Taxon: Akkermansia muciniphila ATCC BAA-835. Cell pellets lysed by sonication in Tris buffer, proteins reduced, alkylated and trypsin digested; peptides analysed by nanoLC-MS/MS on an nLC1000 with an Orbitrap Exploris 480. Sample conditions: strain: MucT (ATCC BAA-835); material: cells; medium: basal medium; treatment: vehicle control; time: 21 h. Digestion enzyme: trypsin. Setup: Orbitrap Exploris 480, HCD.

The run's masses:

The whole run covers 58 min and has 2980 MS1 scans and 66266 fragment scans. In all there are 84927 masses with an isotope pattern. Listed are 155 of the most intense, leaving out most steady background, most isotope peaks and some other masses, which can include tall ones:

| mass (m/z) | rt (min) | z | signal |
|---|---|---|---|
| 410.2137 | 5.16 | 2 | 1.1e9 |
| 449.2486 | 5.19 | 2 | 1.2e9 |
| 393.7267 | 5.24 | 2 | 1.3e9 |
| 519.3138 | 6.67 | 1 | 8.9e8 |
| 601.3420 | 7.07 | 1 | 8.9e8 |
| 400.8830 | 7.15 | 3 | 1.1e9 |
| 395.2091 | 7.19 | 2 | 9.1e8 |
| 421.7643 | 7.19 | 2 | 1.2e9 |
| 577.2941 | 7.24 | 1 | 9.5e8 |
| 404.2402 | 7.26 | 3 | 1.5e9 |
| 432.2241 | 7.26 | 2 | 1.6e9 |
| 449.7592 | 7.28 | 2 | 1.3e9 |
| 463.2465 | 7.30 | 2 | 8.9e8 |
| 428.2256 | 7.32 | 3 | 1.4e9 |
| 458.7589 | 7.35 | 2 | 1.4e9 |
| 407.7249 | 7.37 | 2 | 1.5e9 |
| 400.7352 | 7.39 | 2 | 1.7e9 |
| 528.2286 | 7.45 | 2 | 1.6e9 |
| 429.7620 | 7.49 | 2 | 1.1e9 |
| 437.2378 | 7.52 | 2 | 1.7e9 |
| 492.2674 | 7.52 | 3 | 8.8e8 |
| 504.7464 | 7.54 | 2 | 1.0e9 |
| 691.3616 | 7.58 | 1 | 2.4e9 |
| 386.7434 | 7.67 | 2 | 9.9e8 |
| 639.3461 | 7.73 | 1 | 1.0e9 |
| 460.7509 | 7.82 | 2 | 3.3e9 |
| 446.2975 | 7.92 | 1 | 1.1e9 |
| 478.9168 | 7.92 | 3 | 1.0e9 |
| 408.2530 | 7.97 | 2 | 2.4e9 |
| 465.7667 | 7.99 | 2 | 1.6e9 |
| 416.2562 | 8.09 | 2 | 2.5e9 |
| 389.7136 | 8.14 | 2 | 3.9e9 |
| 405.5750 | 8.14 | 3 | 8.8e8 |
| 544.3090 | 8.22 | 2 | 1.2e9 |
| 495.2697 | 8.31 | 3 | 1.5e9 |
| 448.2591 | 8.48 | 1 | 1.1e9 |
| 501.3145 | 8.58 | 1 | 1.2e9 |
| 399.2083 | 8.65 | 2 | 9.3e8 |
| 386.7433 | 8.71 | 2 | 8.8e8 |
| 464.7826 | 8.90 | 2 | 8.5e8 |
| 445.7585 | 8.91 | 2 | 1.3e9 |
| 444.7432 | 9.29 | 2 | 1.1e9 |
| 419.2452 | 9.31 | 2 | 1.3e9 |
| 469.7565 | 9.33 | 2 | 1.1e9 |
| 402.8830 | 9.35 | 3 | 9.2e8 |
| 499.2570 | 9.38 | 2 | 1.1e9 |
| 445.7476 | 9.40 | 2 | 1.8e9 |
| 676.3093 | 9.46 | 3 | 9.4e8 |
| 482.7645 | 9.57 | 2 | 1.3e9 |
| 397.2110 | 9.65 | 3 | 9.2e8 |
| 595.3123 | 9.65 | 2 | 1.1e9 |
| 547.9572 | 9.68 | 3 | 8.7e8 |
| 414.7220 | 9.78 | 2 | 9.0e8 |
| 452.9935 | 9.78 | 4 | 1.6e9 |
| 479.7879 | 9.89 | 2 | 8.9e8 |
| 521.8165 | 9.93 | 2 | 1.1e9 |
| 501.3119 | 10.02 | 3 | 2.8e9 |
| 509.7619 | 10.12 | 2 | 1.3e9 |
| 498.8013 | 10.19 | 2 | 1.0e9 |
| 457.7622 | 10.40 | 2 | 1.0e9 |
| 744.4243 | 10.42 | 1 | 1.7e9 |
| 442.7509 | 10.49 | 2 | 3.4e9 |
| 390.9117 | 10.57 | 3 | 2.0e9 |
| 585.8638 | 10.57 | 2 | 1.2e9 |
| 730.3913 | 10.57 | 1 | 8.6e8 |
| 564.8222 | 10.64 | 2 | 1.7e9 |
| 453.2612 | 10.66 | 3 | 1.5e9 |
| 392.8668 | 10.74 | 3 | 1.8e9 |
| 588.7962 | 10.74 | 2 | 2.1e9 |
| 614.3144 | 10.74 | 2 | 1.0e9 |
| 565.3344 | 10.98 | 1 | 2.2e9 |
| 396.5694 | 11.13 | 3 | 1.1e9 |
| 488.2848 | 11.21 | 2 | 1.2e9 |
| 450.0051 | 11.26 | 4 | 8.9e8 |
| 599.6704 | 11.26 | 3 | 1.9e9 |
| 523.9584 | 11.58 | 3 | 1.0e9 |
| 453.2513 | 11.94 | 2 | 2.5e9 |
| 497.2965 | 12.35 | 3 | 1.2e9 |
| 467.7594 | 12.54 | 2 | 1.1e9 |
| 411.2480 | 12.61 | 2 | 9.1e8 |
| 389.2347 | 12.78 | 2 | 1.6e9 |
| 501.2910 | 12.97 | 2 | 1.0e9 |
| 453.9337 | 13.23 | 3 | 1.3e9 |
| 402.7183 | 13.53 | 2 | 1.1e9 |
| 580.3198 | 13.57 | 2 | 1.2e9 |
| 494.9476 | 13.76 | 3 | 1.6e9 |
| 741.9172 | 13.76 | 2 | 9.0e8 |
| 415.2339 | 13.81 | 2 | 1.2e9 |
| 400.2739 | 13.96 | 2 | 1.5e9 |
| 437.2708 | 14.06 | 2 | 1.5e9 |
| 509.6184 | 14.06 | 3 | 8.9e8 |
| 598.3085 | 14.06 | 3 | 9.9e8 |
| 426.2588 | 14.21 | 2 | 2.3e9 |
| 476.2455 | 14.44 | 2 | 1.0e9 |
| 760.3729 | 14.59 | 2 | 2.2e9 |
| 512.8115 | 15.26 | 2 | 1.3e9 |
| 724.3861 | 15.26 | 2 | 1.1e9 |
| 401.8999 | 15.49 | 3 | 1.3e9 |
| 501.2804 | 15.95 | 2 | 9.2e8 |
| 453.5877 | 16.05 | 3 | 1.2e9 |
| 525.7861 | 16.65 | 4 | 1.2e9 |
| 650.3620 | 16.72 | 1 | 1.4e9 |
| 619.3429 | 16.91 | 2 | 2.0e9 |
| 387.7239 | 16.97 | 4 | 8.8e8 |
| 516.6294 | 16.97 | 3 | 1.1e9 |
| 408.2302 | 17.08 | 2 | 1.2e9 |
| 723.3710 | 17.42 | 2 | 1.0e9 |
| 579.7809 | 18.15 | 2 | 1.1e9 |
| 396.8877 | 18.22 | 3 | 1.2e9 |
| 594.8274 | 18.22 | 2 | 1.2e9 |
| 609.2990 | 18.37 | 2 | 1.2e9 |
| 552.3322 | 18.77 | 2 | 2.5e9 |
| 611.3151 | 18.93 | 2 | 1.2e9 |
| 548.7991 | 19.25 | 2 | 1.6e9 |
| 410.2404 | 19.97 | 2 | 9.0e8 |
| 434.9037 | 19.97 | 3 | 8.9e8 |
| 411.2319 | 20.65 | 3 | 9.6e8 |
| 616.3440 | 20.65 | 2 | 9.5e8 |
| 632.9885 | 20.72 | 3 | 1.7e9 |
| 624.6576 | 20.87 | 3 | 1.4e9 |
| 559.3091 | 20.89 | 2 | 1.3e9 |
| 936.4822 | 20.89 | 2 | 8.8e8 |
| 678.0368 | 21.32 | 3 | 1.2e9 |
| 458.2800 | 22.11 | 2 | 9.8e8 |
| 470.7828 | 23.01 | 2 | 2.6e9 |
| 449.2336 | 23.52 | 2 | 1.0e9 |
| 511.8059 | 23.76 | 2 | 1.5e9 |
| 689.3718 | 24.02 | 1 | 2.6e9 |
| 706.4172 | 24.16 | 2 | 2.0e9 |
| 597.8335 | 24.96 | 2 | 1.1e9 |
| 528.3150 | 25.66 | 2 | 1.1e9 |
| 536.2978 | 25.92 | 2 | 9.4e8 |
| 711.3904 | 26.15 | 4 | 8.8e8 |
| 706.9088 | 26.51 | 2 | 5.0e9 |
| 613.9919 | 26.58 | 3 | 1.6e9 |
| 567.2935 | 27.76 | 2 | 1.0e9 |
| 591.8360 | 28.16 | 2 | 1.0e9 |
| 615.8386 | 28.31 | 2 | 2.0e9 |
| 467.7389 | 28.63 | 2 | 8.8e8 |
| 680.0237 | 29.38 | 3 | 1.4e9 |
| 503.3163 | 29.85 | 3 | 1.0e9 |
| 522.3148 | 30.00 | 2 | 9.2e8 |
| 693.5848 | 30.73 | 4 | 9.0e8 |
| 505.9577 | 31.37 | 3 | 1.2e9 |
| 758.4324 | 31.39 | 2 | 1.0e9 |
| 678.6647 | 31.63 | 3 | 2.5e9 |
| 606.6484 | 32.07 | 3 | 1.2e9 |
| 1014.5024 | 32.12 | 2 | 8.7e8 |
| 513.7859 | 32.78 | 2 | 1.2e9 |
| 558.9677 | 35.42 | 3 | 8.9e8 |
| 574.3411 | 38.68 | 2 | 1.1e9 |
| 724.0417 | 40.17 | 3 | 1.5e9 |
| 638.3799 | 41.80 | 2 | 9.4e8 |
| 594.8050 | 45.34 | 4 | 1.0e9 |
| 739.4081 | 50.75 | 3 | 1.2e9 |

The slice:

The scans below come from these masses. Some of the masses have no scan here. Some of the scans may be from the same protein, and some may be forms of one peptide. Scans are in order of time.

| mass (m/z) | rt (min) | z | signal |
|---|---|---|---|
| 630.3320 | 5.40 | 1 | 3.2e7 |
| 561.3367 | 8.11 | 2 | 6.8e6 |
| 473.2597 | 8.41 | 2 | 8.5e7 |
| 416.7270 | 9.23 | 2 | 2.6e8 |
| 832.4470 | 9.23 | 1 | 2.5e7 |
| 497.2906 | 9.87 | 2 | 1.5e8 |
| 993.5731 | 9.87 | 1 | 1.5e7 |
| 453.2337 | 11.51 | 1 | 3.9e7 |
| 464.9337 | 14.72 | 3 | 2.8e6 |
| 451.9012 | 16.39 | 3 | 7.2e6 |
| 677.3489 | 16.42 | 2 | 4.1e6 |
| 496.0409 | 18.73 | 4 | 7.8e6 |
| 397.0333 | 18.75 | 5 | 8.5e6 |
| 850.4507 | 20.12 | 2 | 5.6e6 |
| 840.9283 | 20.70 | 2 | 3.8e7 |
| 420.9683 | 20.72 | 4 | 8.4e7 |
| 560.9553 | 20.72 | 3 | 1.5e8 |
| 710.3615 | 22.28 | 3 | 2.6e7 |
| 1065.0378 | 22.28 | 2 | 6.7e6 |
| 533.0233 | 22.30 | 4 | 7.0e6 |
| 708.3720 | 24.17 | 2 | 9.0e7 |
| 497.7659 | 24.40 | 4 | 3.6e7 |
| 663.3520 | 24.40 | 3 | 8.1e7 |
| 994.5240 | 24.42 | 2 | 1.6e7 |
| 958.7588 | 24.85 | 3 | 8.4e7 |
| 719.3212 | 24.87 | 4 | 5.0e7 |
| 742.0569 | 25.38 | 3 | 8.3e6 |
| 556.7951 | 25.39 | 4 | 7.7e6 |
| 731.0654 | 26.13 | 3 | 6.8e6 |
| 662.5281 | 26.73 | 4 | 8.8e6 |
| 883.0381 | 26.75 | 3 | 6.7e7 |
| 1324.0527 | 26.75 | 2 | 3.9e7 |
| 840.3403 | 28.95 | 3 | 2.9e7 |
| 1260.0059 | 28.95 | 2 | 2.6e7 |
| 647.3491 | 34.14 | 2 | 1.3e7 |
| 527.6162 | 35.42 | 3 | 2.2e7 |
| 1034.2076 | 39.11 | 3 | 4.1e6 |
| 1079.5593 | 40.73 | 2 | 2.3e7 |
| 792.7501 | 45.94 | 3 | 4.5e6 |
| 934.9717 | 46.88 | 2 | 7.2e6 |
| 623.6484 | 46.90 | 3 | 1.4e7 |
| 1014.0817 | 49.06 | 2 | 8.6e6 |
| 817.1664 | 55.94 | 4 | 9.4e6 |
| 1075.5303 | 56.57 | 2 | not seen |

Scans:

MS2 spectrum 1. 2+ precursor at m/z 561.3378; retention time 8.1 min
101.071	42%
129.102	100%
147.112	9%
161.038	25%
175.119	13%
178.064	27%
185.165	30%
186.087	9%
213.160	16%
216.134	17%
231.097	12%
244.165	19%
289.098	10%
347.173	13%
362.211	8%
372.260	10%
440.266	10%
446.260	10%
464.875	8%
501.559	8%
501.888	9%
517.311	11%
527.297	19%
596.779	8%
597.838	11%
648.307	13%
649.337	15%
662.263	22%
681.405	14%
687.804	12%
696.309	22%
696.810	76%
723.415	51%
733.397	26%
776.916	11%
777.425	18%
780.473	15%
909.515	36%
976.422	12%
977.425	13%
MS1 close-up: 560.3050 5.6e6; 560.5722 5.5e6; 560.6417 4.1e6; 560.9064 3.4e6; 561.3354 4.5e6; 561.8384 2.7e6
ID: LVEVATHPKK
Certainty: 99%
Labelled peaks: y1-H2O 129.10; y8 909.52; a2 185.17; b2 213.16; y7 780.47; y6 681.41; y8-H2O++ 446.26; y3 372.26; y1 147.11
Probably mixed in: CGQPCSKGEKPCDCPK (3+, m/z 560.57): b2 161.04; y2 244.17; b3 289.10; y3 347.17; y6 662.26; y9 976.42

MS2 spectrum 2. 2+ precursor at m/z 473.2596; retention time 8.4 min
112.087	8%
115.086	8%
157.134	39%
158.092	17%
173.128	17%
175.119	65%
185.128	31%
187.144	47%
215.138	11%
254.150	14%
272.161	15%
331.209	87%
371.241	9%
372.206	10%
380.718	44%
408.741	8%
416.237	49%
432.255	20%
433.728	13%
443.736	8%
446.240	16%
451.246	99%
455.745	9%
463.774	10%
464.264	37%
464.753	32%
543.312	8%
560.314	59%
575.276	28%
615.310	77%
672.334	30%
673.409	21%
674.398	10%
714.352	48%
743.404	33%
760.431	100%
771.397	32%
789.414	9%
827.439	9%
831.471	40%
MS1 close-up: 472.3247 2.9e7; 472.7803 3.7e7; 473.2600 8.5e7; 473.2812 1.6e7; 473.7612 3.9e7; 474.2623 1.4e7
ID: TLREDGVR
Certainty: 99%
Labelled peaks: y3 331.21; b5 615.31; y1 175.12; y6-NH3 714.35; a2 187.14; a7 743.40; b7 771.40; precursor-NH3++ 464.75; b6 672.33; y5 575.28; y1-NH3 158.09; y4 446.24; b2 215.14; b3 371.24; y7-NH3 827.44; imm. R-NH3 112.09
Probably mixed in: LASIQKER (2+, m/z 472.78): b2 185.13; b3 272.16; y3 432.26; y4 560.31; y6 760.43; y7 831.47

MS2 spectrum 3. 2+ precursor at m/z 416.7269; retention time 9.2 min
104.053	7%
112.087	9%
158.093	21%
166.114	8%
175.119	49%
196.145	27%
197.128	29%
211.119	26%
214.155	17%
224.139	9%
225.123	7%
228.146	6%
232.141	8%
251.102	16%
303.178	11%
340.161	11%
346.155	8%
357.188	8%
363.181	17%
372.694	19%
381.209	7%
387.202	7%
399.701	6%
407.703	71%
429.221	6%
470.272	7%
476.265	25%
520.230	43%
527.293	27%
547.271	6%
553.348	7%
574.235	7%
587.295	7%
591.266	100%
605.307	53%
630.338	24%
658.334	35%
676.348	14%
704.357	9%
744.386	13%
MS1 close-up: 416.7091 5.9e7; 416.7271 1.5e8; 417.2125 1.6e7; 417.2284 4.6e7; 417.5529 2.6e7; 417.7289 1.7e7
ID: ARELGMR
Certainty: 99%
Labelled peaks: y5 605.31; y1 175.12; b6 658.33; b5 527.29; b2-NH3 211.12; y4 476.27; a6 630.34; y1-NH3 158.09; y6-NH3++ 372.69; y3 363.18; y6-NH3 744.39; b3-NH3 340.16; imm. R-NH3 112.09; b3 357.19; y3-NH3 346.16; b4 470.27; y5-H2O 587.30; imm. M 104.05; y6++ 381.21; b2 228.15

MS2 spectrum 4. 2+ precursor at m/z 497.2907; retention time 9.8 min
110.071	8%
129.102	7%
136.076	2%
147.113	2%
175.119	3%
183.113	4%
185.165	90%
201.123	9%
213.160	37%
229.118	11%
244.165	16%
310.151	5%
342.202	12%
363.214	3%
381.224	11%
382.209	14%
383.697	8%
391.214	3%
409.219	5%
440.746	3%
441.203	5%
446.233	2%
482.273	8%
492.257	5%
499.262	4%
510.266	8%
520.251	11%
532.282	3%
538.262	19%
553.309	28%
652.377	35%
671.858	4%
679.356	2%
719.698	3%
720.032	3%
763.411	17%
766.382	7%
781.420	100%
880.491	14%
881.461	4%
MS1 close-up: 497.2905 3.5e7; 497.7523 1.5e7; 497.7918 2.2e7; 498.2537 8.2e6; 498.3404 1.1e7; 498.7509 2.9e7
Relative to scan 1, this peptide measures about 128.09 Da lighter. Recurring here: scan 1's b2 and y1. Moved by the same mass: scan 1's y3 to 244.17 (y2 here), y6 to 553.31 (y5 here), y7 to 652.38 (y6 here), y8 to 781.42 (y7 here).
ID: LVEVATHPK
Certainty: 99%
Labelled peaks: y7 781.42; a2 185.17; b2 213.16; y6 652.38; y5 553.31; y7-H2O 763.41; y2 244.17; y8 880.49; y7-H2O++ 382.21; b3 342.20; y3 381.22; VE internal 229.12; VE-CO internal 201.12; y4 482.27; imm. H 110.07; y1-H2O 129.10; ATH internal 310.15; VATH internal 409.22; y8++ 440.75; y7++ 391.21; y3-H2O 363.21; y1 147.11

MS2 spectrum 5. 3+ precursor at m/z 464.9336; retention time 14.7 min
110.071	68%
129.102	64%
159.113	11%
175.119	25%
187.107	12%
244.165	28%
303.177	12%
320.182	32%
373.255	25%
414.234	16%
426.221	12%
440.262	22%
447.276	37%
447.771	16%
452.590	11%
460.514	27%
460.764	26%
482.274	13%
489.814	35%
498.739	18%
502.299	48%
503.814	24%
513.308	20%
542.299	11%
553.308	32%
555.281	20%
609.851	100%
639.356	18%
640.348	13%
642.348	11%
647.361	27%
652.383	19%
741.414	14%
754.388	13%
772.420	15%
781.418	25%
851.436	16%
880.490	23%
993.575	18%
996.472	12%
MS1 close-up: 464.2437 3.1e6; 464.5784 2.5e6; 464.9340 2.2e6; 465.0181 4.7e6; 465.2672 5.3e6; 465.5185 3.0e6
Relative to scan 4, the neutral mass is about 399.21 Da heavier. Shared peaks include scan 4's y2, y4, y5, y6, y7 and y8. Shifted by that mass: that scan's b3 to 741.41 (b7 here).
ID: VDGKLVEVATHPK
Certainty: 99%
Labelled peaks: imm. H 110.07; y1-H2O 129.10; y5 553.31; y2 244.17; y12++ 647.36; y7 781.42; y8 880.49; b5 513.31; y6 652.38; y9 993.58; DGKL internal 414.23; b7 741.41; y4 482.27; a2 187.11

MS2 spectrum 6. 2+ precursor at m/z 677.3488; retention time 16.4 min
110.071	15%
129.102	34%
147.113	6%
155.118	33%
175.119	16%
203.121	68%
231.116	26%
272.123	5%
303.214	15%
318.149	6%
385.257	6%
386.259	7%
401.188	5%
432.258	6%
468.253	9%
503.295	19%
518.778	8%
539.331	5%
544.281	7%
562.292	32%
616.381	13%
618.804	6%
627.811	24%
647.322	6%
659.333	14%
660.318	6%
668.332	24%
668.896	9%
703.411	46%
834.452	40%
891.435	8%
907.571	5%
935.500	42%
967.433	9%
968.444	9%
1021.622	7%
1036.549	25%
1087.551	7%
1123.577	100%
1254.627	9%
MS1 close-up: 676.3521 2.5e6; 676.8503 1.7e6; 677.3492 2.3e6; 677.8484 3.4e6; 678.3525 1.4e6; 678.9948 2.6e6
ID: VMSTTMSIAEKR
Certainty: 99%
Labelled peaks: y10 1123.58; a2 203.12; y6 703.41; y8 935.50; y7 834.45; y10++ 562.29; b2 231.12; y9 1036.55; y11++ 627.81; y4 503.30; y1 175.12; y2 303.21; y5 616.38; y11 1254.63; y8++ 468.25; y9++ 518.78; y11-H2O++ 618.80; y3 432.26; b3 318.15; b4-H2O 401.19

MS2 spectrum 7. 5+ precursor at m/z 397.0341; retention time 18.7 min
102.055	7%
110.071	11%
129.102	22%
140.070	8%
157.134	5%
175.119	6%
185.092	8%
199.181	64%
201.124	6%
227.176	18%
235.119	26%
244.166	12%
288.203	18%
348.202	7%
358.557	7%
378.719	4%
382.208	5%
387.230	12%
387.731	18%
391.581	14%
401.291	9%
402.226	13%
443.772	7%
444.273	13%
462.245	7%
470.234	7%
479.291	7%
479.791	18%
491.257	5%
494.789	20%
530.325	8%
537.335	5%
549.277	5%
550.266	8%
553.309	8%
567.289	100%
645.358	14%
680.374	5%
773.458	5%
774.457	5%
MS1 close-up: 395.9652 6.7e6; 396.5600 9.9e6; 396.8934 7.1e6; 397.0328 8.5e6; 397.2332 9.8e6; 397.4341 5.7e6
ID: IRYRVDGKLVEVATHPK
Certainty: 90%
Labelled peaks: y1-H2O 129.10; b8++ 494.79; b6++ 402.23; y2 244.17; imm. H 110.07; y5 553.31; imm. E 102.06; y7-H2O++ 382.21

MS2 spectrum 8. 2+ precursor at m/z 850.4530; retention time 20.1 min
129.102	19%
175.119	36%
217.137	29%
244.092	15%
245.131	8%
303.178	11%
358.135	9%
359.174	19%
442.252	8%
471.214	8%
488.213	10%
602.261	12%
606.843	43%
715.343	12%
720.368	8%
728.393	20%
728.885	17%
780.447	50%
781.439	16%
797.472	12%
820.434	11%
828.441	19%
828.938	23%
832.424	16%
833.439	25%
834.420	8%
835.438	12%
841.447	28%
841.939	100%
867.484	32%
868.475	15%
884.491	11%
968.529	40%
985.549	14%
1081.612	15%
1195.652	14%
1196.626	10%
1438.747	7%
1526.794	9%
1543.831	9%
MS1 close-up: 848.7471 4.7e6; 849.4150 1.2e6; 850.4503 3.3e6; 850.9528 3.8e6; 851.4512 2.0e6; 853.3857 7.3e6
ID: MINENLTSPQLRQR
Certainty: 99%
Labelled peaks: precursor-NH3++ 841.94; y6-NH3 780.45; y10++ 606.84; y8-NH3 968.53; y1 175.12; y7-NH3 867.48; a2 217.14; precursor-H2O++ 841.45; y12++ 728.39; b3 359.17; NE internal 244.09; y9-NH3 1081.61; y10-NH3 1195.65; y8 985.55; b6 715.34; b5 602.26; y6 797.47; y7 884.49; y2 303.18; b4 488.21; NEN internal 358.14; y3-NH3 442.25; b2 245.13; y12-NH3 1438.75

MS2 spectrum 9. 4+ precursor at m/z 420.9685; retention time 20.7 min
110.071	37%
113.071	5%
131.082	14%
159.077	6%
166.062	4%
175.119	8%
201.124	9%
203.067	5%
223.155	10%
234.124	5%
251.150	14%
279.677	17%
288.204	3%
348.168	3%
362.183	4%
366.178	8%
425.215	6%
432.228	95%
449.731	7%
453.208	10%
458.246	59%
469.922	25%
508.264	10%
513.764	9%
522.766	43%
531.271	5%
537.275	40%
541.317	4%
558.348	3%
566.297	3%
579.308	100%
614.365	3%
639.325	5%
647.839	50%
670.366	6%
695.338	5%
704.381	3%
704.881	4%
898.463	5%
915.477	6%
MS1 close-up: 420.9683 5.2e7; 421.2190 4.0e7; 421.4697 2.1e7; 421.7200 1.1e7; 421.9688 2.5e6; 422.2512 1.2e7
ID: ASDIHIEPMENRLR
Certainty: 99%
Labelled peaks: y9++ 579.31; y10+++ 432.23; y7++ 458.25; y10++ 647.84; y8++ 522.77; y13+++ 537.28; imm. H 110.07; y11+++ 469.92; y4++ 279.68; IH internal 251.15; a2 131.08; IH-CO internal 223.16; y12+++ 508.26; SDIH internal 453.21; y8-H2O++ 513.76; y1 175.12; DIH internal 366.18; y7-NH3++ 449.73; y7 915.48; b2 159.08; y5-NH3 670.37; SD internal 203.07; y10-NH3++ 639.33; y7-NH3 898.46; y11++ isotope 704.88; y4-NH3 541.32; y4 558.35; y11++ 704.38; y2 288.20

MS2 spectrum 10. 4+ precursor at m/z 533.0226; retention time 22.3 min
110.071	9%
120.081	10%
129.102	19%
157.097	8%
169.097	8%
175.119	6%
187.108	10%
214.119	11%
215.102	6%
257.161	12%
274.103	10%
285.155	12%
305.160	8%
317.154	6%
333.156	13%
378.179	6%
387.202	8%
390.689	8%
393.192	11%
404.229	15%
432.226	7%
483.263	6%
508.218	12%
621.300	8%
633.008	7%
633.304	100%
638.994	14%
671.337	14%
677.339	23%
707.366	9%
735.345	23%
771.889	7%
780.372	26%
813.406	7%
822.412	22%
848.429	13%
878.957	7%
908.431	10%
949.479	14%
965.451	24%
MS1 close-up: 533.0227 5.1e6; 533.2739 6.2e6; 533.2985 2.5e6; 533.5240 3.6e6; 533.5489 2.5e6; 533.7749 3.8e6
ID: VDGTLTEKQAHTLNIDMSR
Certainty: 99%
Labelled peaks: y6 735.35; y18+++ 677.34; y14++ 822.41; y17+++ 638.99; y8 949.48; y7 848.43; y4 508.22; y3 393.19; DGT internal 274.10; a2 187.11; imm. H 110.07; y12++ 707.37; y5 621.30; y13++ 771.89; y15++ 878.96; y14-H2O++ 813.41; b2 215.10; y1 175.12

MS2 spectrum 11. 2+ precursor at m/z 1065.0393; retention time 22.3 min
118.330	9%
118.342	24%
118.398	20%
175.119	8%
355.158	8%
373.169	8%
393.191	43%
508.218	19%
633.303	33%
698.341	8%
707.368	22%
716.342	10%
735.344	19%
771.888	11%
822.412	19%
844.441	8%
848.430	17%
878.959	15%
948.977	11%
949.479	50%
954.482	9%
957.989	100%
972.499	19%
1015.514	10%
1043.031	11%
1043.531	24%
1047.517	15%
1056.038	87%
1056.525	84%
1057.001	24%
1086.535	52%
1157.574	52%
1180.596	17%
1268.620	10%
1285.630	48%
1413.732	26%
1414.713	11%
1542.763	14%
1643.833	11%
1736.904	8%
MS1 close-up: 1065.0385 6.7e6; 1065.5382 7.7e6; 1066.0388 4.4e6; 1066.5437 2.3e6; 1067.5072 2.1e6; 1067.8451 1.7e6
The same neutral mass as scan 10, in a different charge state and at about the same time. Recurring here: scan 10's y4, y6, y7, y8, y12++, y13++, y14++ and y15++.
ID: VDGTLTEKQAHTLNIDMSR
Certainty: 99%
Labelled peaks: y17++ 957.99; precursor-H2O++ 1056.04; precursor-NH3++ 1056.53; y10 1157.57; y9 1086.54; y8 949.48; y11 1285.63; y3 393.19; y12 1413.73; b10 1043.53; y12++ 707.37; b9 972.50; y4 508.22; y6 735.34; y14++ 822.41; y7 848.43; b11 1180.60; y15++ 878.96; y13 1542.76; y17-H2O++ 948.98; y13++ 771.89; b7 716.34; b9-H2O 954.48; y1 175.12; b4 373.17; b8 844.44; b4-H2O 355.16; b7-H2O 698.34

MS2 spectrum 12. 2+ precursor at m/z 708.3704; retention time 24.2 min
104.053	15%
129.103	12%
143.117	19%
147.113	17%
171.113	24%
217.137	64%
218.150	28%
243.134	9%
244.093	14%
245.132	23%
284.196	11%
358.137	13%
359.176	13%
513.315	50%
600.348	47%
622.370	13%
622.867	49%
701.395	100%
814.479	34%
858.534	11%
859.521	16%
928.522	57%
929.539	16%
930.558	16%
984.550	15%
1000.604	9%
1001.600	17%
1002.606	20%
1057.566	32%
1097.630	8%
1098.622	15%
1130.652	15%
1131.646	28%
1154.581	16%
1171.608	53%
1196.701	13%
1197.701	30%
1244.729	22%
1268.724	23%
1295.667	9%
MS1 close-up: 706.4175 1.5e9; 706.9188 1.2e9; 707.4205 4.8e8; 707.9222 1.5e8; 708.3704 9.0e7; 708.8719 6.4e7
Compared with scan 8, this peptide measures about 284.17 Da lighter. Recurring here: scan 8's b2 and b3. Moved by the same mass: that scan's y6 to 513.32 (y4 here), y8 to 701.40 (y6 here).
ID: MINENLTSPQLR
Certainty: 99%
Labelled peaks: y6 701.40; a2 217.14; y8 928.52; y10 1171.61; y4 513.32; y5 600.35; y7 814.48; y9 1057.57; b2 245.13; y10-NH3 1154.58; imm. M 104.05; NE internal 244.09; b3 359.18; NEN internal 358.14

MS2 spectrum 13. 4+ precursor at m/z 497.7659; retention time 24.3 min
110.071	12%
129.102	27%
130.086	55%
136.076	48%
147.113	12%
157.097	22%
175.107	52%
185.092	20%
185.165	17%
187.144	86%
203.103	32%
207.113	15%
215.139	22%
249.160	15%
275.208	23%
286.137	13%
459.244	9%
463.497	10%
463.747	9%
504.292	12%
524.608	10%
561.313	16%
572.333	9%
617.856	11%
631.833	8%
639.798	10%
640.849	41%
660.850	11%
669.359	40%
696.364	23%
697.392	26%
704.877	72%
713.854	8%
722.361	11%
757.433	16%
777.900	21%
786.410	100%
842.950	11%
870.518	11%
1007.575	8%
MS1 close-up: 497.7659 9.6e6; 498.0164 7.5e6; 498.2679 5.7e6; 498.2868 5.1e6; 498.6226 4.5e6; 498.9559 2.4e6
ID: TTTLYACLNHINRPDKK
Certainty: 99%
Labelled peaks: y13++ 786.41; TL-CO internal 187.14; y12++ 704.88; y1-NH3 130.09; a2 175.11; imm. Y 136.08; y11++ 669.36; b2 203.10; y1-H2O 129.10; y12-NH3++ 696.36; y2 275.21; TL internal 215.14; y13-NH3++ 777.90; b2-H2O 185.09; y6 757.43; y9++ 561.31; b3-H2O 286.14; imm. H 110.07; y8++ 504.29; y1 147.11; y14++ 842.95; y7 870.52; y11-NH3++ 660.85; y10++ 617.86; y13+++ 524.61; y8 1007.58

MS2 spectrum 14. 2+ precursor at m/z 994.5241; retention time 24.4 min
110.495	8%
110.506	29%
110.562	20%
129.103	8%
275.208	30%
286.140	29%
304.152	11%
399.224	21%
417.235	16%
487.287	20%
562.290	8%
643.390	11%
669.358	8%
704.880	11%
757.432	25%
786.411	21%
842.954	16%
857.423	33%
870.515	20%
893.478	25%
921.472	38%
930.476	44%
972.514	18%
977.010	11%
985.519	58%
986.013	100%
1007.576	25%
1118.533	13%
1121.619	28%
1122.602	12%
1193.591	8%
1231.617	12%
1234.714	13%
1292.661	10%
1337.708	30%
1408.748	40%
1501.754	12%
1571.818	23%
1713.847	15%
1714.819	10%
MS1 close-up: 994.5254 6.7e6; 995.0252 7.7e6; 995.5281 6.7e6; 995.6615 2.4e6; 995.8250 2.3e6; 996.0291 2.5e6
The same neutral mass as scan 13, in a different charge state and at about the same time. The peaks in common include scan 13's y2, y6, y7, y8, y11++, y12++, y13++ and y14++.
ID: TTTLYACLNHINRPDKK
Certainty: 99%
Labelled peaks: precursor-NH3++ 986.01; precursor-H2O++ 985.52; y12 1408.75; b16++ 921.47; b15++ 857.42; y11 1337.71; y2 275.21; b3-H2O 286.14; y9 1121.62; y8 1007.58; y15++ 893.48; y6 757.43; y13 1571.82; b4-H2O 399.22; y13++ 786.41; y4 487.29; y7 870.52; b4 417.24; y14++ 842.95; b15 1713.85; y10 1234.71; b10 1118.53; b13 1501.75; b11 1231.62; b3 304.15; y5 643.39; y12++ 704.88; b5-H2O 562.29; y1-H2O 129.10; y11++ 669.36

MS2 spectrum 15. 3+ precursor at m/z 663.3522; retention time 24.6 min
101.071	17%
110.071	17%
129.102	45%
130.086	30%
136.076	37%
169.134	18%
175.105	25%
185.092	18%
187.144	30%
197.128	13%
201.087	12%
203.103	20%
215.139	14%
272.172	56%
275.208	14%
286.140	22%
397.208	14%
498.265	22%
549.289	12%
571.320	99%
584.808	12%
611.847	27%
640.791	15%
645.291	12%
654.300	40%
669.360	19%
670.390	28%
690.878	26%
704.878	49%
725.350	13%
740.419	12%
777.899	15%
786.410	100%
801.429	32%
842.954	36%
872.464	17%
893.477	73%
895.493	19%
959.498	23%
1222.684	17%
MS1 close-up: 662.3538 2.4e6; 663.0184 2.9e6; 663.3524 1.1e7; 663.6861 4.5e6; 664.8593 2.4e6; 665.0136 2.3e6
The same neutral mass as scan 13, in a different charge state and at about the same time. The peaks in common include scan 13's b2, y2, y11++, y12++, y13++ and y14++.
ID: TTTLYACLNHINRPDKK
Certainty: 90%
Labelled peaks: y13++ 786.41; y15++ 893.48; y12++ 704.88; y1-H2O 129.10; imm. Y 136.08; y14++ 842.95; TL-CO internal 187.14; y1-NH3 130.09; b3-H2O 286.14; b2 203.10; y11++ 669.36; b2-H2O 185.09; imm. H 110.07; y13-NH3++ 777.90; y2 275.21; TL internal 215.14; TL-H2O internal 197.13

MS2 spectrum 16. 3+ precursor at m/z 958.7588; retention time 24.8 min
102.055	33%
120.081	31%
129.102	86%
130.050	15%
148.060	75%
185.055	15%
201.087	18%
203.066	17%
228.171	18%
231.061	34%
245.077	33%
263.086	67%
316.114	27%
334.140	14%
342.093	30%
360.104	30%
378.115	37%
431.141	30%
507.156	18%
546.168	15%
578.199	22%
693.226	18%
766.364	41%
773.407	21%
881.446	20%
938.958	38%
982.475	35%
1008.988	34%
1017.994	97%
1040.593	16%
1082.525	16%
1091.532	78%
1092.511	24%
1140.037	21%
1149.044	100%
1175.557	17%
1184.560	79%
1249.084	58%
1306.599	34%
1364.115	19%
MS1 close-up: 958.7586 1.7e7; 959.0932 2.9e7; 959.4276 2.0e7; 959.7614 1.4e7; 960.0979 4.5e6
ID: VKKFTAHLDKDFDSEDSAFDAEDDE
Certainty: 99%
Labelled peaks: b20++ 1149.04; b18++ 1017.99; b21++ 1184.56; b19++ 1091.53; y1 148.06; y2 263.09; b22++ 1249.08; b16++ 938.96; y3 378.12; b17++ 982.48; b23++ 1306.60; DD internal 231.06; b18-H2O++ 1008.99; y2-H2O 245.08; imm. E 102.06; imm. F 120.08; DAED internal 431.14; y3-H2O 360.10; DAE internal 316.11; y5 578.20; b13++ 773.41; b20-H2O++ 1140.04; b15++ 881.45; b24++ 1364.12; AE internal 201.09; b2 228.17; y4 507.16; y6 693.23; b21-H2O++ 1175.56; DS internal 203.07; b9 1040.59; b19-H2O++ 1082.53; DS-H2O internal 185.06; y1-H2O 130.05; AFD internal 334.14

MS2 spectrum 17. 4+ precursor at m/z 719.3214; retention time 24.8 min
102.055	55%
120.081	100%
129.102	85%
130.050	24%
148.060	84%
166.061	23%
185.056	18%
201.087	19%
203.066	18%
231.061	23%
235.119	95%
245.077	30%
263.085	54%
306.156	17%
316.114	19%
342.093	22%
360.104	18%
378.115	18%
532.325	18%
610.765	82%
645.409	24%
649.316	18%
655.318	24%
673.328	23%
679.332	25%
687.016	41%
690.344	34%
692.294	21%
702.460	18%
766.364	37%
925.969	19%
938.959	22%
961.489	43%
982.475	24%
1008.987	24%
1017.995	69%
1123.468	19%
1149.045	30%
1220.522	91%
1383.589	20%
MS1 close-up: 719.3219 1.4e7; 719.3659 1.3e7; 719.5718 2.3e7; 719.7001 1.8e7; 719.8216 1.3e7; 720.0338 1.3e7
The same neutral mass as scan 16, in a different charge state and at about the same time. Shared peaks include that scan's b16++, b17++, b18++, b20++, y1, y2 and y3.
ID: VKKFTAHLDKDFDSEDSAFDAEDDE
Certainty: 90%
Labelled peaks: imm. F 120.08; y1 148.06; b18++ 1018.00; imm. E 102.06; y2 263.09; b20+++ 766.36; y2-H2O 245.08; b20++ 1149.05; b18-H2O++ 1008.99; b17++ 982.48; y1-H2O 130.05; b17+++ 655.32; b16++ 938.96; DAE internal 316.11; y3-H2O 360.10; y3 378.12

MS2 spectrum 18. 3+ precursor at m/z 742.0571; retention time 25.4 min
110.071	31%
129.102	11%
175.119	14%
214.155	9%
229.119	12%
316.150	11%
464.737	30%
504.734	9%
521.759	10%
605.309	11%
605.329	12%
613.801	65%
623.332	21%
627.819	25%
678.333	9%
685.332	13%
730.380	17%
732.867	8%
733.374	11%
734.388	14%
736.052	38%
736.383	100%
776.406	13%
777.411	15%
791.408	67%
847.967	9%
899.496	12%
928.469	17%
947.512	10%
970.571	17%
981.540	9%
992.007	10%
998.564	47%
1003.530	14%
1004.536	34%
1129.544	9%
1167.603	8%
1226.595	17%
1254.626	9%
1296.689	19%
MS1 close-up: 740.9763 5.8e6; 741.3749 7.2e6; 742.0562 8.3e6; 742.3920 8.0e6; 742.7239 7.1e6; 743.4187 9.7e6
ID: QIDLRVSSVPSNHGESIVMR
Certainty: 90%
Labelled peaks: precursor-NH3+++ 736.38; y7 791.41; y11++ 613.80; b9 998.56; precursor-H2O+++ 736.05; imm. H 110.07; y8++ 464.74; y17+++ 623.33; b12 1296.69; y8 928.47; y11 1226.60; a9 970.57; y1 175.12; y6 734.39; b8 899.50; ID internal 229.12; y18++ 992.01; y9++ 521.76; b9-NH3 981.54; a2 214.16; y10 1129.54

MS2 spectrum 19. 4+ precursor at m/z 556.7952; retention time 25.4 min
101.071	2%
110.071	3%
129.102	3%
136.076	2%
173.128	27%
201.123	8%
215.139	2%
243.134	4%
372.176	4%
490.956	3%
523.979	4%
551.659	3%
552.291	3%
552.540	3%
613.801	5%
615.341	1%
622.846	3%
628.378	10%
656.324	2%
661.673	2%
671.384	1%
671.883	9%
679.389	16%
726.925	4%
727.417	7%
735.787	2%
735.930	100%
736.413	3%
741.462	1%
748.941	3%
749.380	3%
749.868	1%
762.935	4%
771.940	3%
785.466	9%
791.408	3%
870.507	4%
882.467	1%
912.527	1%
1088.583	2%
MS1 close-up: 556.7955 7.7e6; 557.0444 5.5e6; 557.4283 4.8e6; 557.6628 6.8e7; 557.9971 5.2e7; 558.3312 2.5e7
ID: QIDLRVSSVPSNHGESIVMR
Certainty: 60%
Labelled peaks: y11++ 613.80; y7 791.41; precursor-NH3++++ 552.54; imm. H 110.07; precursor-H2O++++ 552.29; a1 101.07; y18+++ 661.67; b8-NH3 882.47
Probably mixed in: IEELPAAITR (2+, m/z 556.82): b2 243.13; b3 372.18; y6 628.38; y7 741.46; y8 870.51

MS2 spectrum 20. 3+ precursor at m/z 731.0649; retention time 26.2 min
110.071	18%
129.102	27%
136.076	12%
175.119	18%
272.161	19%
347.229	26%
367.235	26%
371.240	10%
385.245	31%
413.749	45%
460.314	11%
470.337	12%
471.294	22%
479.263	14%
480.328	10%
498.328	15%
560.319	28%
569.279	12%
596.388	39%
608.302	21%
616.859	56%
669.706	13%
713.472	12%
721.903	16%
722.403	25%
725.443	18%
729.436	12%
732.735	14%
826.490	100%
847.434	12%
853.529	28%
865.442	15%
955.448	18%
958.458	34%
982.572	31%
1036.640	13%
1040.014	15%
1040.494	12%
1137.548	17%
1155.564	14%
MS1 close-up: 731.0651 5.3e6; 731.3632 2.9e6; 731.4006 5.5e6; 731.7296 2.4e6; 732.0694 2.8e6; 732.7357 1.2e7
ID: LAGNTMHMVLSPLPAQQRVK
Certainty: 60%
Labelled peaks: y7 826.49; y7++ 413.75; y1-H2O 129.10; b9 955.45; imm. H 110.07; b11-H2O 1137.55; b11 1155.56; y6 729.44; b11-H2O++ 569.28

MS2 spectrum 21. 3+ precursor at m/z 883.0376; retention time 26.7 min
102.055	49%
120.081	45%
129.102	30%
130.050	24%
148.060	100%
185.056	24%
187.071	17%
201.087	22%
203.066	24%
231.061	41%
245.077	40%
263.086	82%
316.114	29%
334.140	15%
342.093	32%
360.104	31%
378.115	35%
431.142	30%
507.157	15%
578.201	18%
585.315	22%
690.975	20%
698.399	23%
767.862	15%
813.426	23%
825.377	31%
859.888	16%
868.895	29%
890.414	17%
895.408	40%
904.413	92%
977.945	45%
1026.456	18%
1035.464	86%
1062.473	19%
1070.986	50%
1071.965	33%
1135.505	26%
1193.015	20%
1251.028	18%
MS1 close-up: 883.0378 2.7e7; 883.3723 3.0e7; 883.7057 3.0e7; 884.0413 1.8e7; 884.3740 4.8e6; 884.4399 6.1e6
Compared with scan 16, the neutral mass is about 227.16 Da lighter. Recurring here: that scan's y1, y2, y3, y4 and y5. Shifted by that mass, divided by the ion's charge: scan 16's b9 to 813.43 (b7 here), b15++ to 767.86 (b13++ here), b16++ to 825.38 (b14++ here), b17++ to 868.90 (b15++ here), b18++ to 904.41 (b16++ here).
ID: KFTAHLDKDFDSEDSAFDAEDDE
Certainty: 99%
Labelled peaks: y1 148.06; b16++ 904.41; b18++ 1035.46; y2 263.09; b19++ 1070.99; imm. E 102.06; imm. F 120.08; b17++ 977.95; DD internal 231.06; b16-H2O++ 895.41; y2-H2O 245.08; y3 378.12; y3-H2O 360.10; b14++ 825.38; DAED internal 431.14; b15++ 868.90; DAE internal 316.11; b20++ 1135.51; DS internal 203.07; y1-H2O 130.05; DS-H2O internal 185.06; b7 813.43; b6 698.40; AE internal 201.09; b5 585.32; b21++ 1193.02; b19-NH3++ 1062.47; b18-H2O++ 1026.46; y5 578.20; DA internal 187.07; b15-H2O++ 859.89; AFD internal 334.14; y4 507.16; b13++ 767.86

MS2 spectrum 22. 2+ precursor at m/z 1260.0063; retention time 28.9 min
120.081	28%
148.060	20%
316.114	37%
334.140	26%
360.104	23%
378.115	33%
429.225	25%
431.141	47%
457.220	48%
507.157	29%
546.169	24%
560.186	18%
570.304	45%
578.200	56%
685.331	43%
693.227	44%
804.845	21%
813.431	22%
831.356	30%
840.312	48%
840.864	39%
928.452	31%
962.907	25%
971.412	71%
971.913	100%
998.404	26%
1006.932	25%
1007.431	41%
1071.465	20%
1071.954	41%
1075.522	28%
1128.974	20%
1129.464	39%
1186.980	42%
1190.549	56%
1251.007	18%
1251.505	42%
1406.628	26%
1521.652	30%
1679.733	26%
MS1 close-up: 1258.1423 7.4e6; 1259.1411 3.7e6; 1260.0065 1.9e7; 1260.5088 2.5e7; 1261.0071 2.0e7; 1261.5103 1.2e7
Compared with scan 21, the neutral mass is about 128.09 Da lighter. The peaks in common include scan 21's y1, y3, y4 and y5. Moved by the same mass, divided by the ion's charge: scan 21's b5 to 457.22 (b4 here), b6 to 570.30 (b5 here), b7 to 685.33 (b6 here), b15++ to 804.85 (b14++ here), b18++ to 971.41 (b17++ here).
ID: FTAHLDKDFDSEDSAFDAEDDE
Certainty: 99%
Labelled peaks: b17++ isotope 971.91; b17++ 971.41; b10 1190.55; y5 578.20; b4 457.22; DAED internal 431.14; b5 570.30; y6 693.23; b6 685.33; precursor-H2O++ isotope 1251.51; b18++ isotope 1007.43; DAE internal 316.11; y3 378.12; b8 928.45; b13 1521.65; b15-H2O++ 831.36; y4 507.16; b9 1075.52; imm. F 120.08; AFD internal 334.14; b12 1406.63; b15 1679.73; a4 429.23; b18++ 1006.93; b17-NH3++ 962.91; y3-H2O 360.10; b7 813.43; b14++ 804.85; y1 148.06; b20++ 1128.97; y5-H2O 560.19; precursor-H2O++ 1251.01

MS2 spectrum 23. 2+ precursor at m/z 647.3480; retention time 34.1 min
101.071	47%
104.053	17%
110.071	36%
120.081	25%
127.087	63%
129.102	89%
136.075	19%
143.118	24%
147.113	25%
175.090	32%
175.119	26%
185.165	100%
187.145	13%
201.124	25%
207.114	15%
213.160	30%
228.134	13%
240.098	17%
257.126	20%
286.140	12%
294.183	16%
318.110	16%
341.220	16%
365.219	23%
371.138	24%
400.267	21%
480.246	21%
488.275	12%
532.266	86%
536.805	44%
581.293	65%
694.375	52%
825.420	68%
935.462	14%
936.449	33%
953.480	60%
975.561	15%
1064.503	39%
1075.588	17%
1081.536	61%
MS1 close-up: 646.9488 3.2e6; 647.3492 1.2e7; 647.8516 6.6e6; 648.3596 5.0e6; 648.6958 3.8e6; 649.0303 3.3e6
ID: LVQQMLTDAFK
Certainty: 99%
Labelled peaks: a2 185.17; y1-H2O 129.10; y9-H2O++ 532.27; y7 825.42; y5 581.29; y9 1081.54; y8 953.48; y6 694.38; imm. Q 101.07; y9-NH3 1064.50; y8-NH3 936.45; b2 213.16; y1 147.11; imm. F 120.08; y3 365.22; y4 480.25; QQ internal 257.13; imm. M 104.05; b3 341.22; y2 294.18; y8-H2O 935.46; VQ internal 228.13

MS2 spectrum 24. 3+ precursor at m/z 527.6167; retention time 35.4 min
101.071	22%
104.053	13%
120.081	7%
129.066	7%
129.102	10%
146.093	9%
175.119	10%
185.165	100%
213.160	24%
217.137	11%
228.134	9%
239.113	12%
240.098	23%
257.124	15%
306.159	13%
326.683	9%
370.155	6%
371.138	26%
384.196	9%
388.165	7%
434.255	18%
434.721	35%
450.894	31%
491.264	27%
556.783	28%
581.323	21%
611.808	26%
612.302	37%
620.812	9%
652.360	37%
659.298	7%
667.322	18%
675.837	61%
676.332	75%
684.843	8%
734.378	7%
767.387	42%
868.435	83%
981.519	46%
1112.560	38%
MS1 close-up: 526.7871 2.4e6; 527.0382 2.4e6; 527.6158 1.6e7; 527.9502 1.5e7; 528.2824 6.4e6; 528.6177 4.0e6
Compared with scan 23, the neutral mass is about 287.15 Da heavier. The peaks in common include that scan's b2. Shifted by that mass: that scan's y1 to 434.26 (y3 here), y2 to 581.32 (y4 here), y3 to 652.36 (y5 here), y4 to 767.39 (y6 here), y5 to 868.44 (y7 here).
ID: LVQQMLTDAFKMR
Certainty: 99%
Labelled peaks: a2 185.17; y7 868.44; y11-NH3++ 676.33; y11-H2O++ 675.84; y8 981.52; y6 767.39; y9 1112.56; y10-NH3++ 612.30; y5 652.36; y7++ 434.72; y9++ 556.78; y8++ 491.26; y10-H2O++ 611.81; b2 213.16; imm. Q 101.07; y4 581.32; y3 434.26; QQ internal 257.12; y2 306.16; imm. M 104.05; y1 175.12; y10++ 620.81; y6++ 384.20; y5++ 326.68; VQ internal 228.13; y11++ 684.84; imm. F 120.08; y12++ 734.38; QQM internal 388.17

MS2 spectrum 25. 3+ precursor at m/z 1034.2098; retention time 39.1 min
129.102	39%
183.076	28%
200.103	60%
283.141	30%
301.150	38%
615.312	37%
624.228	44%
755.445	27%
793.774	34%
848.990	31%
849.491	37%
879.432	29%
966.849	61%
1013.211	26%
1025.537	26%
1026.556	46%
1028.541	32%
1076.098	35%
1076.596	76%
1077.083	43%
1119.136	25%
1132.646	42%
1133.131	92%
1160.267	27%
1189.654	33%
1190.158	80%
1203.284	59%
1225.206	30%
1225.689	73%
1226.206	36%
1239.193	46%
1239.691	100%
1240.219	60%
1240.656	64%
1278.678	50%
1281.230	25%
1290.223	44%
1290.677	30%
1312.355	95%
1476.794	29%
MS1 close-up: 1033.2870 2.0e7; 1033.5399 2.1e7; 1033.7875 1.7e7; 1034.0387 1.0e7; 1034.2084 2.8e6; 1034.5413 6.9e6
ID: TLREDGVRKVLAGLTSPEEVLNVTM(+15.99)GDAN
Certainty: 90%
Labelled peaks: b23++ isotope 1239.69; b22++ isotope 1190.16; b20++ isotope 1076.60; b23++ 1239.19; b19++ 1026.56; y6 624.23; b21++ 1132.65; b16++ isotope 849.49; b5 615.31; b20++ 1076.10; b22++ 1189.65; precursor-NH3+++ 1028.54; b16++ 848.99

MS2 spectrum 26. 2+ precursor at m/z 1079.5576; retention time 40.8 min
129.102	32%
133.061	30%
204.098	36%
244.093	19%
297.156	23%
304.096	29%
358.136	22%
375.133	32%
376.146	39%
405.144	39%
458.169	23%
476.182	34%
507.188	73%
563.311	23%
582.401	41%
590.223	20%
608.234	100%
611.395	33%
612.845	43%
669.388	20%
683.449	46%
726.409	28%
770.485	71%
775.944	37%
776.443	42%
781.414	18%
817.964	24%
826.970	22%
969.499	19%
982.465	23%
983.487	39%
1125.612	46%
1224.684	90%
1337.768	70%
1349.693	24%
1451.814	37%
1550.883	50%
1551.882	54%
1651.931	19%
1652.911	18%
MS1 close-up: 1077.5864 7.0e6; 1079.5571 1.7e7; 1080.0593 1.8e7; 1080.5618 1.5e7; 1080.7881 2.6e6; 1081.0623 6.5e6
ID: KVLAGLTSPEEVLNVTMGDAN
Certainty: 99%
Labelled peaks: y6 608.23; b12 1224.68; y5 507.19; b8 770.49; b13 1337.77; b15 isotope 1551.88; b15 1550.88; b11 1125.61; b7 683.45; b12++ 612.85; b15++ isotope 776.44; b6 582.40; y4 376.15; TMGD internal 405.14; b14 1451.81; b15++ 775.94; y2 204.10; MGDA internal 375.13; y1 133.06; MGD internal 304.10; b14++ 726.41; b11++ 563.31; y4-H2O 358.14; b13++ 669.39; y6-H2O 590.22; GDA internal 244.09; b16 1651.93; b19-NH3++ 969.50

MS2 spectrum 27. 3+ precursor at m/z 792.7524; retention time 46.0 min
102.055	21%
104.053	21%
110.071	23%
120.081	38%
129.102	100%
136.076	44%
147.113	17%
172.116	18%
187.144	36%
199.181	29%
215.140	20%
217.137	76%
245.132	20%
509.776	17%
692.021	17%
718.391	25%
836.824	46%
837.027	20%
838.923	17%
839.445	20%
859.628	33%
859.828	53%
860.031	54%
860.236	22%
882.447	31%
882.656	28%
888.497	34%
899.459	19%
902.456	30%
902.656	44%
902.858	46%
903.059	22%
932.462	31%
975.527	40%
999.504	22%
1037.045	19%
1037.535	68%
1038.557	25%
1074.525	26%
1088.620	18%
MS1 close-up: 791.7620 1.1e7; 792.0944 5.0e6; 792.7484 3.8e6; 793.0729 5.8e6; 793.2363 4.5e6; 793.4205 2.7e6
ID: IITVEDPVEYELSGINQVMVK
Certainty: 90%
Labelled peaks: y1-H2O 129.10; imm. Y 136.08; y9 975.53; y8 888.50; y16-NH3++ 902.46; a2 199.18; y6 718.39; imm. M 104.05; imm. E 102.06; y10 1088.62; y1 147.11

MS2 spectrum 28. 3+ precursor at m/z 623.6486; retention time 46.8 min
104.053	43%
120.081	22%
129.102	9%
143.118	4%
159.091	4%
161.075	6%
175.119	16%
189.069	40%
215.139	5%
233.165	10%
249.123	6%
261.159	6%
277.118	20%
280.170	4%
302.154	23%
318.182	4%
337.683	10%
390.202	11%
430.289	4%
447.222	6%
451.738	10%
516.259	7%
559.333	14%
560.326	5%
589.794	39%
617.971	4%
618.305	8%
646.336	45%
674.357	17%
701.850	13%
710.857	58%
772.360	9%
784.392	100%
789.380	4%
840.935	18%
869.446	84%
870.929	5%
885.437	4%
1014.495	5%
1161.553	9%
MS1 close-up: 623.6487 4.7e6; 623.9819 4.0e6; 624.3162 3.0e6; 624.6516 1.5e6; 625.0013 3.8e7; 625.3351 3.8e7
ID: MGLFEIFEIDDEVRR
Certainty: 99%
Labelled peaks: y12++ 784.39; y14++ 869.45; y11++ 710.86; y10++ 646.34; imm. M 104.05; b2 189.07; y9++ 589.79; b3 302.15; imm. F 120.08; FE internal 277.12; y13++ 840.94; y5 674.36; y1 175.12; y4 559.33; y11-H2O++ 701.85; LFE internal 390.20; y7++ 451.74; y5++ 337.68; LF-CO internal 233.17; y9-NH3 1161.55; y6-NH3 772.36; precursor-NH3+++ isotope 618.31; y8++ 516.26; LF internal 261.16; a2 161.08; GLFE internal 447.22; FE-CO internal 249.12; y8-NH3 1014.50; GLF internal 318.18; y7-NH3 885.44; y6 789.38; y3 430.29; precursor-NH3+++ 617.97; y4++ 280.17

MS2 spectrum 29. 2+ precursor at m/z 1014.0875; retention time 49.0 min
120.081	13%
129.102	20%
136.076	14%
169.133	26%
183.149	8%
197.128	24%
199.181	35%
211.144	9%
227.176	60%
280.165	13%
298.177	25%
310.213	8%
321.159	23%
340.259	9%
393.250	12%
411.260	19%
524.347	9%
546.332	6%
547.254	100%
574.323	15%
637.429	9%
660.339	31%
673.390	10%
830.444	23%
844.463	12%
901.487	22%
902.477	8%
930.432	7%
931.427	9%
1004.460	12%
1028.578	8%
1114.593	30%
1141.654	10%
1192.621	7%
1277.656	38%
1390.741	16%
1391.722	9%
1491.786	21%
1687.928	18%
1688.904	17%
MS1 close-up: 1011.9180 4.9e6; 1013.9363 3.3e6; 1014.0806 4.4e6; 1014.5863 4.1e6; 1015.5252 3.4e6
ID: no confident match

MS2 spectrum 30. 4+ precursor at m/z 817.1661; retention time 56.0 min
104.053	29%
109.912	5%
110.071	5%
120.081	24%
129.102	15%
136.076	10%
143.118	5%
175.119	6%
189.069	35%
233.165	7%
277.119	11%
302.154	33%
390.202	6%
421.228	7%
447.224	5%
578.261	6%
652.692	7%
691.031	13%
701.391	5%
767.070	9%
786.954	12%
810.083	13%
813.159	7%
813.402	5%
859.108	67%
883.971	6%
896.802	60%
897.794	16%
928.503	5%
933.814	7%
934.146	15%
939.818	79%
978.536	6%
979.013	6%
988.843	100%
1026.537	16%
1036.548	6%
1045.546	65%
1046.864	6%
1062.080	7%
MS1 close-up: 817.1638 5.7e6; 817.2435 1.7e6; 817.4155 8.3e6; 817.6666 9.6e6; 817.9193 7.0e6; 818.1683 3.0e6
Compared with scan 28, the neutral mass is about 1396.71 Da heavier. Shared peaks include that scan's b2, b3 and y1. Shifted by that mass, divided by the ion's charge: that scan's y4++ to 978.54 (y16++ here).
ID: MGLFEIFEIDDEVRRMINENLTSPQLR
Certainty: 99%
Labelled peaks: y24+++ 988.84; y23+++ 939.82; y21+++ 859.11; y26+++ 1045.55; y22+++ 896.80; b2 189.07; b3 302.15; imm. M 104.05; imm. F 120.08; y25+++ 1026.54; y17+++ 691.03; y20+++ 810.08; FE internal 277.12; y19+++ 767.07; y16+++ 652.69; LFE internal 390.20; y1 175.12; y16++ 978.54; b5 578.26; y8 928.50; GLFE internal 447.22; y6 701.39

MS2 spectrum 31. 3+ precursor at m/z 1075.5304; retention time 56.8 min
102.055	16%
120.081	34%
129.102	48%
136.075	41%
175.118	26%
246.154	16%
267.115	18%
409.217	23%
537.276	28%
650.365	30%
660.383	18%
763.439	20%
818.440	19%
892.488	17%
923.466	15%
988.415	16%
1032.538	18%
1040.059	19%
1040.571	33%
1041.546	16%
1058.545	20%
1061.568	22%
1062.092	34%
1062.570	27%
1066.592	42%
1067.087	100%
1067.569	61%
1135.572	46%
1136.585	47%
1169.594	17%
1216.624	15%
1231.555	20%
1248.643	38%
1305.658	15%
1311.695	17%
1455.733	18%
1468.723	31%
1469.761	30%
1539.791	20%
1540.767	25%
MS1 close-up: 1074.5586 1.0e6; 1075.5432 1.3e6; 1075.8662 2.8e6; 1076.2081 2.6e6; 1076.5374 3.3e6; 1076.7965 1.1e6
ID: MYSNESYLIELLTQAGYLNEEILQYAR
Certainty: 99%
Labelled peaks: y9 isotope 1136.59; y9 1135.57; imm. Y 136.08; y10 1248.64; y12 1468.72; y5 650.37; y4 537.28; y18++ 1062.57; y1 175.12; y3 409.22; y13 1539.79; y6 763.44; a2 267.12; y7 892.49; y2 246.15; b8 988.42; imm. E 102.06

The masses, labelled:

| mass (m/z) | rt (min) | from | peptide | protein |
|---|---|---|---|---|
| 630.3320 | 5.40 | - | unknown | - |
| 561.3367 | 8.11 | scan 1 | LVEVATHPKK | Type II secretion system protein E (B2ULL9) |
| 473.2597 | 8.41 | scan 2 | TLREDGVR | Type II secretion system protein E (B2ULL9) |
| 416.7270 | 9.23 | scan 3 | ARELGMR | Type II secretion system protein E (B2ULL9) |
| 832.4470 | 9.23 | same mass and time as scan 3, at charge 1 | ARELGMR | Type II secretion system protein E (B2ULL9) |
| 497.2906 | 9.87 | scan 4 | LVEVATHPK | Type II secretion system protein E (B2ULL9) |
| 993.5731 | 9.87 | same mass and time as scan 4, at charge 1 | LVEVATHPK | Type II secretion system protein E (B2ULL9) |
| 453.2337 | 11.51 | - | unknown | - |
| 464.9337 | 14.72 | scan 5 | VDGKLVEVATHPK | Type II secretion system protein E (B2ULL9) |
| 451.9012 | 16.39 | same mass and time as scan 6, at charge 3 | VMSTTMSIAEKR | Type II secretion system protein E (B2ULL9) |
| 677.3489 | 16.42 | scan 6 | VMSTTMSIAEKR | Type II secretion system protein E (B2ULL9) |
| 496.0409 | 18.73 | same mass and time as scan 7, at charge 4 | IRYRVDGKLVEVATHPK | Type II secretion system protein E (B2ULL9) |
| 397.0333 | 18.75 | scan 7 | IRYRVDGKLVEVATHPK | Type II secretion system protein E (B2ULL9) |
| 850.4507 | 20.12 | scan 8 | MINENLTSPQLRQR | Type II secretion system protein E (B2ULL9) |
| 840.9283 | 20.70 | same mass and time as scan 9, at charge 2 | ASDIHIEPMENRLR | Type II secretion system protein E (B2ULL9) |
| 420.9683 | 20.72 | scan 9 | ASDIHIEPMENRLR | Type II secretion system protein E (B2ULL9) |
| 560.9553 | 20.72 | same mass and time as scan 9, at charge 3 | ASDIHIEPMENRLR | Type II secretion system protein E (B2ULL9) |
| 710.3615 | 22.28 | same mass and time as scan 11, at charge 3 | VDGTLTEKQAHTLNIDMSR | Type II secretion system protein E (B2ULL9) |
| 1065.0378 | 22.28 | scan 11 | VDGTLTEKQAHTLNIDMSR | Type II secretion system protein E (B2ULL9) |
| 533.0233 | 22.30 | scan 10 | VDGTLTEKQAHTLNIDMSR | Type II secretion system protein E (B2ULL9) |
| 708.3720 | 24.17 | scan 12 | MINENLTSPQLR | Type II secretion system protein E (B2ULL9) |
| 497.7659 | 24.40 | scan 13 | TTTLYACLNHINRPDKK | Type II secretion system protein E (B2ULL9) |
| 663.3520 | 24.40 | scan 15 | TTTLYACLNHINRPDKK | Type II secretion system protein E (B2ULL9) |
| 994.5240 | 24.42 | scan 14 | TTTLYACLNHINRPDKK | Type II secretion system protein E (B2ULL9) |
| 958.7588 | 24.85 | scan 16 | VKKFTAHLDKDFDSEDSAFDAEDDE | infC |
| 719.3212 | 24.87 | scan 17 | VKKFTAHLDKDFDSEDSAFDAEDDE | infC |
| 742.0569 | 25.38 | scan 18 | QIDLRVSSVPSNHGESIVMR | Type II secretion system protein E (B2ULL9) |
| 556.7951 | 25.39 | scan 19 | QIDLRVSSVPSNHGESIVMR (uncertain) | Type II secretion system protein E (B2ULL9), if the peptide is right |
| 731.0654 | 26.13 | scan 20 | LAGNTMHMVLSPLPAQQRVK (uncertain) | infC, if the peptide is right |
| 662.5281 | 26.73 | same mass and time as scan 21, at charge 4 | KFTAHLDKDFDSEDSAFDAEDDE | infC |
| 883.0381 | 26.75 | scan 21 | KFTAHLDKDFDSEDSAFDAEDDE | infC |
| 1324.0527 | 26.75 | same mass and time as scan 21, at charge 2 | KFTAHLDKDFDSEDSAFDAEDDE | infC |
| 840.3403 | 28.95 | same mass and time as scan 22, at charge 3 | FTAHLDKDFDSEDSAFDAEDDE | infC |
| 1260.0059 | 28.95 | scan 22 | FTAHLDKDFDSEDSAFDAEDDE | infC |
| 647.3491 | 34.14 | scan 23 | LVQQMLTDAFK | Type II secretion system protein E (B2ULL9) |
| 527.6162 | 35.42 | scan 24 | LVQQMLTDAFKMR | Type II secretion system protein E (B2ULL9) |
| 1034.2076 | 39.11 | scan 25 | TLREDGVRKVLAGLTSPEEVLNVTM(+15.99)GDAN | Type II secretion system protein E (B2ULL9) |
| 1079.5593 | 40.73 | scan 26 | KVLAGLTSPEEVLNVTMGDAN | Type II secretion system protein E (B2ULL9) |
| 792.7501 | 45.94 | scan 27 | IITVEDPVEYELSGINQVMVK | Type II secretion system protein E (B2ULL9) |
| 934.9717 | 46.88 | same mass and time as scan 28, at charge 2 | MGLFEIFEIDDEVRR | Type II secretion system protein E (B2ULL9) |
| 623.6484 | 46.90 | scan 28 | MGLFEIFEIDDEVRR | Type II secretion system protein E (B2ULL9) |
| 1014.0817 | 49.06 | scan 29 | unknown | - |
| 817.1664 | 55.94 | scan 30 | MGLFEIFEIDDEVRRMINENLTSPQLR | Type II secretion system protein E (B2ULL9) |
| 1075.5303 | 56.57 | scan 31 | MYSNESYLIELLTQAGYLNEEILQYAR | Type II secretion system protein E (B2ULL9) |

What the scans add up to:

- Scans 1, 2, 3, 4, 5, 6, 7, 8, 9, 10, 11, 12, 13, 14, 15, 18, 23, 24, 25, 26, 27, 28, 30 and 31: 21 peptides of Type II secretion system protein E (Amuc_1586, B2ULL9). These scans cover residues 1-27, 163-207, 218-229, 244-263, 309-346, 440-458 and 482-546 of its 546 residues. Scan 19 may belong here too.
- Scans 16, 17, 21 and 22: 3 peptides of Translation initiation factor IF-3 (infC, B2UMJ5). These scans cover residues 188-212 of its 212 residues. Scan 20 may belong here too.